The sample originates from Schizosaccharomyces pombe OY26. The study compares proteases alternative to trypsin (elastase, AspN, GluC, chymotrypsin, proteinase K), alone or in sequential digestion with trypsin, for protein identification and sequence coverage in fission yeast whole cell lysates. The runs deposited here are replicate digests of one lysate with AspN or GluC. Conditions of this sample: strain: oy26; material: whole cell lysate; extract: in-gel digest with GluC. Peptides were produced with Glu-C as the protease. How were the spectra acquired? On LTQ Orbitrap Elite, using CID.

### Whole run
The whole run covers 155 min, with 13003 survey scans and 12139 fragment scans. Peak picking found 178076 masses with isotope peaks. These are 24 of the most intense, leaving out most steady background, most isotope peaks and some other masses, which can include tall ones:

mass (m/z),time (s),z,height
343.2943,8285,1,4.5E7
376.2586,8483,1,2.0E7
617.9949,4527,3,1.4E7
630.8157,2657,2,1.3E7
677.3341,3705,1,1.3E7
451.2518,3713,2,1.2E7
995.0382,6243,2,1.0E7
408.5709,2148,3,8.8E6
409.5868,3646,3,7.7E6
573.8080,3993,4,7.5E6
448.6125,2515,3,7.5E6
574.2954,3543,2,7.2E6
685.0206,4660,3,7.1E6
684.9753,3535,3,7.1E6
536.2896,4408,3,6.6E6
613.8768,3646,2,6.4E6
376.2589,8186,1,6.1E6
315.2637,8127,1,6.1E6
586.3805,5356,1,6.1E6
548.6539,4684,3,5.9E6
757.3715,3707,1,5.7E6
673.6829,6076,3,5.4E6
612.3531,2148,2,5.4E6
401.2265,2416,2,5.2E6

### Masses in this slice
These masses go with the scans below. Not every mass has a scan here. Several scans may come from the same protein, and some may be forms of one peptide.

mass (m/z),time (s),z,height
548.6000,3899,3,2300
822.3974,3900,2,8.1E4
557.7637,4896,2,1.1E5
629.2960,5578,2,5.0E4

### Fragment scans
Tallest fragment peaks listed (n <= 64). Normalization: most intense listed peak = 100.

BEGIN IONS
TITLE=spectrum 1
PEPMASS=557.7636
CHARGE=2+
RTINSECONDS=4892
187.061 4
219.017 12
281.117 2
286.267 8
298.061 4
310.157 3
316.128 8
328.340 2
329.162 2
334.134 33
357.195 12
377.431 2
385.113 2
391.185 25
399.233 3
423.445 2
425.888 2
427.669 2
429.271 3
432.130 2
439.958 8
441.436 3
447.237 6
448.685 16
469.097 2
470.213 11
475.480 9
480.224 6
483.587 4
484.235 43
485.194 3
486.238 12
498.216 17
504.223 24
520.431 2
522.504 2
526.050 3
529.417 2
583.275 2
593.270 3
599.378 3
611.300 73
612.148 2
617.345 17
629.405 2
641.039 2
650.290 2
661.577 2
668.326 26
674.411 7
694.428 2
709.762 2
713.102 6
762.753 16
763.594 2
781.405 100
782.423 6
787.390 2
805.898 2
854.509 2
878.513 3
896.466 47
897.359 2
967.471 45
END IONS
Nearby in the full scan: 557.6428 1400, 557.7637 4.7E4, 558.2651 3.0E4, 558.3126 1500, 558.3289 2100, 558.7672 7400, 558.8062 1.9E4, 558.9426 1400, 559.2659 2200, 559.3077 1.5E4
Assignments:
- 334.134: y3
- 504.223: y5
- 498.216: b4
- 611.300: b5
- 668.326: b6
- 781.405: b7
- 967.471: b9
- 484.235: b9^2
- 470.213: a4
Shortlist:
1. HC[Carbamidomethyl]SLLGLDAE (confidence 0.99)
From: Elongation factor 3 (tef3, O94489)

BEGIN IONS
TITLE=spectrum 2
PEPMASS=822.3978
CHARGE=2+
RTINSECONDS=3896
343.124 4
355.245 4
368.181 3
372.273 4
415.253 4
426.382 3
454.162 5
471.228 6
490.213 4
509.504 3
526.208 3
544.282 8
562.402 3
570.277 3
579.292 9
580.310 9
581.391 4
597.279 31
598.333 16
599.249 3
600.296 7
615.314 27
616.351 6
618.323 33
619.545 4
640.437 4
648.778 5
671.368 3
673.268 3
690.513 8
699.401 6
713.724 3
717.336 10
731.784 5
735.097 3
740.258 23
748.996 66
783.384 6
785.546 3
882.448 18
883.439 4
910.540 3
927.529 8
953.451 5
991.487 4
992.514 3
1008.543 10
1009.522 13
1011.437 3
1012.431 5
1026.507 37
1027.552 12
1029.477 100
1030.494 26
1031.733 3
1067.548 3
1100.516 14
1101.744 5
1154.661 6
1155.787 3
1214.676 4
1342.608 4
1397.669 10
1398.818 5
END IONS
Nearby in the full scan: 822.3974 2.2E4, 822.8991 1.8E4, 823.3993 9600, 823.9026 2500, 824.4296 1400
Assignments:
- 490.213: y4
- 717.336: y6
- 1029.477: y9
- 1100.516: y10
- 1342.608: y12
- 544.282: b5
- 615.314: b6
- 1026.507: b10
- 1397.669: b13
- 1011.437: y9-H2O
- 1012.431: y9-NH3
- 597.279: b6-H2O
- 1008.543: b10-H2O
- 1009.522: b10-NH3
- 1030.494: y9 iso1
Shortlist:
1. TVTQNAPNTVQDQVE (confidence 0.99)
From: Single-stranded TG1-3 DNA-binding protein (tcg1, Q9HEQ9)

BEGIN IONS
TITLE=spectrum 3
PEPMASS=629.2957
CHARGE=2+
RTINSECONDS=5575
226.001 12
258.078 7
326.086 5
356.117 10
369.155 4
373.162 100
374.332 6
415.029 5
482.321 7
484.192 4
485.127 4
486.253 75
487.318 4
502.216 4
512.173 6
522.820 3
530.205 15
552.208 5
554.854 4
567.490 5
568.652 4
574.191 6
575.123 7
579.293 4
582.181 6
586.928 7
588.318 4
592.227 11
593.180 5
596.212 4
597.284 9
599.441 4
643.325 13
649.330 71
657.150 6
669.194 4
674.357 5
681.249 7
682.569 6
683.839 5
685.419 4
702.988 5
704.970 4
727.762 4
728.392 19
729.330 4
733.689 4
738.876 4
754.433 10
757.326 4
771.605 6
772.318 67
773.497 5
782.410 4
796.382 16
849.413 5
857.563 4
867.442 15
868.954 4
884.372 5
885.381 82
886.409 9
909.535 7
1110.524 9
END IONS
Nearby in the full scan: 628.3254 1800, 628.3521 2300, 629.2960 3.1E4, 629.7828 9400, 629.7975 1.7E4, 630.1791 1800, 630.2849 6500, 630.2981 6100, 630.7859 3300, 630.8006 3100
Assignments:
- 373.162: y3
- 486.253: y4
- 728.392: y6
- 530.205: b5
- 772.318: b7
- 885.381: b8
- 1110.524: b10
- 597.284: y5-H2O
- 867.442: b8-H2O
- 502.216: a5
Shortlist:
1. IDN[Deamidated]GEIEIPQE (confidence 0.65)
From: Large ribosomal subunit protein uL11A (rpl1201, P0CT83), if the peptide is right

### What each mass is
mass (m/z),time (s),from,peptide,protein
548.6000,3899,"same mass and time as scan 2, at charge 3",TVTQNAPNTVQDQVE,tcg1
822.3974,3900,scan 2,TVTQNAPNTVQDQVE,tcg1
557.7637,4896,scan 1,HC[Carbamidomethyl]SLLGLDAE,tef3
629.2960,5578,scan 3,IDN[Deamidated]GEIEIPQE (uncertain),"rpl1201, if the peptide is right"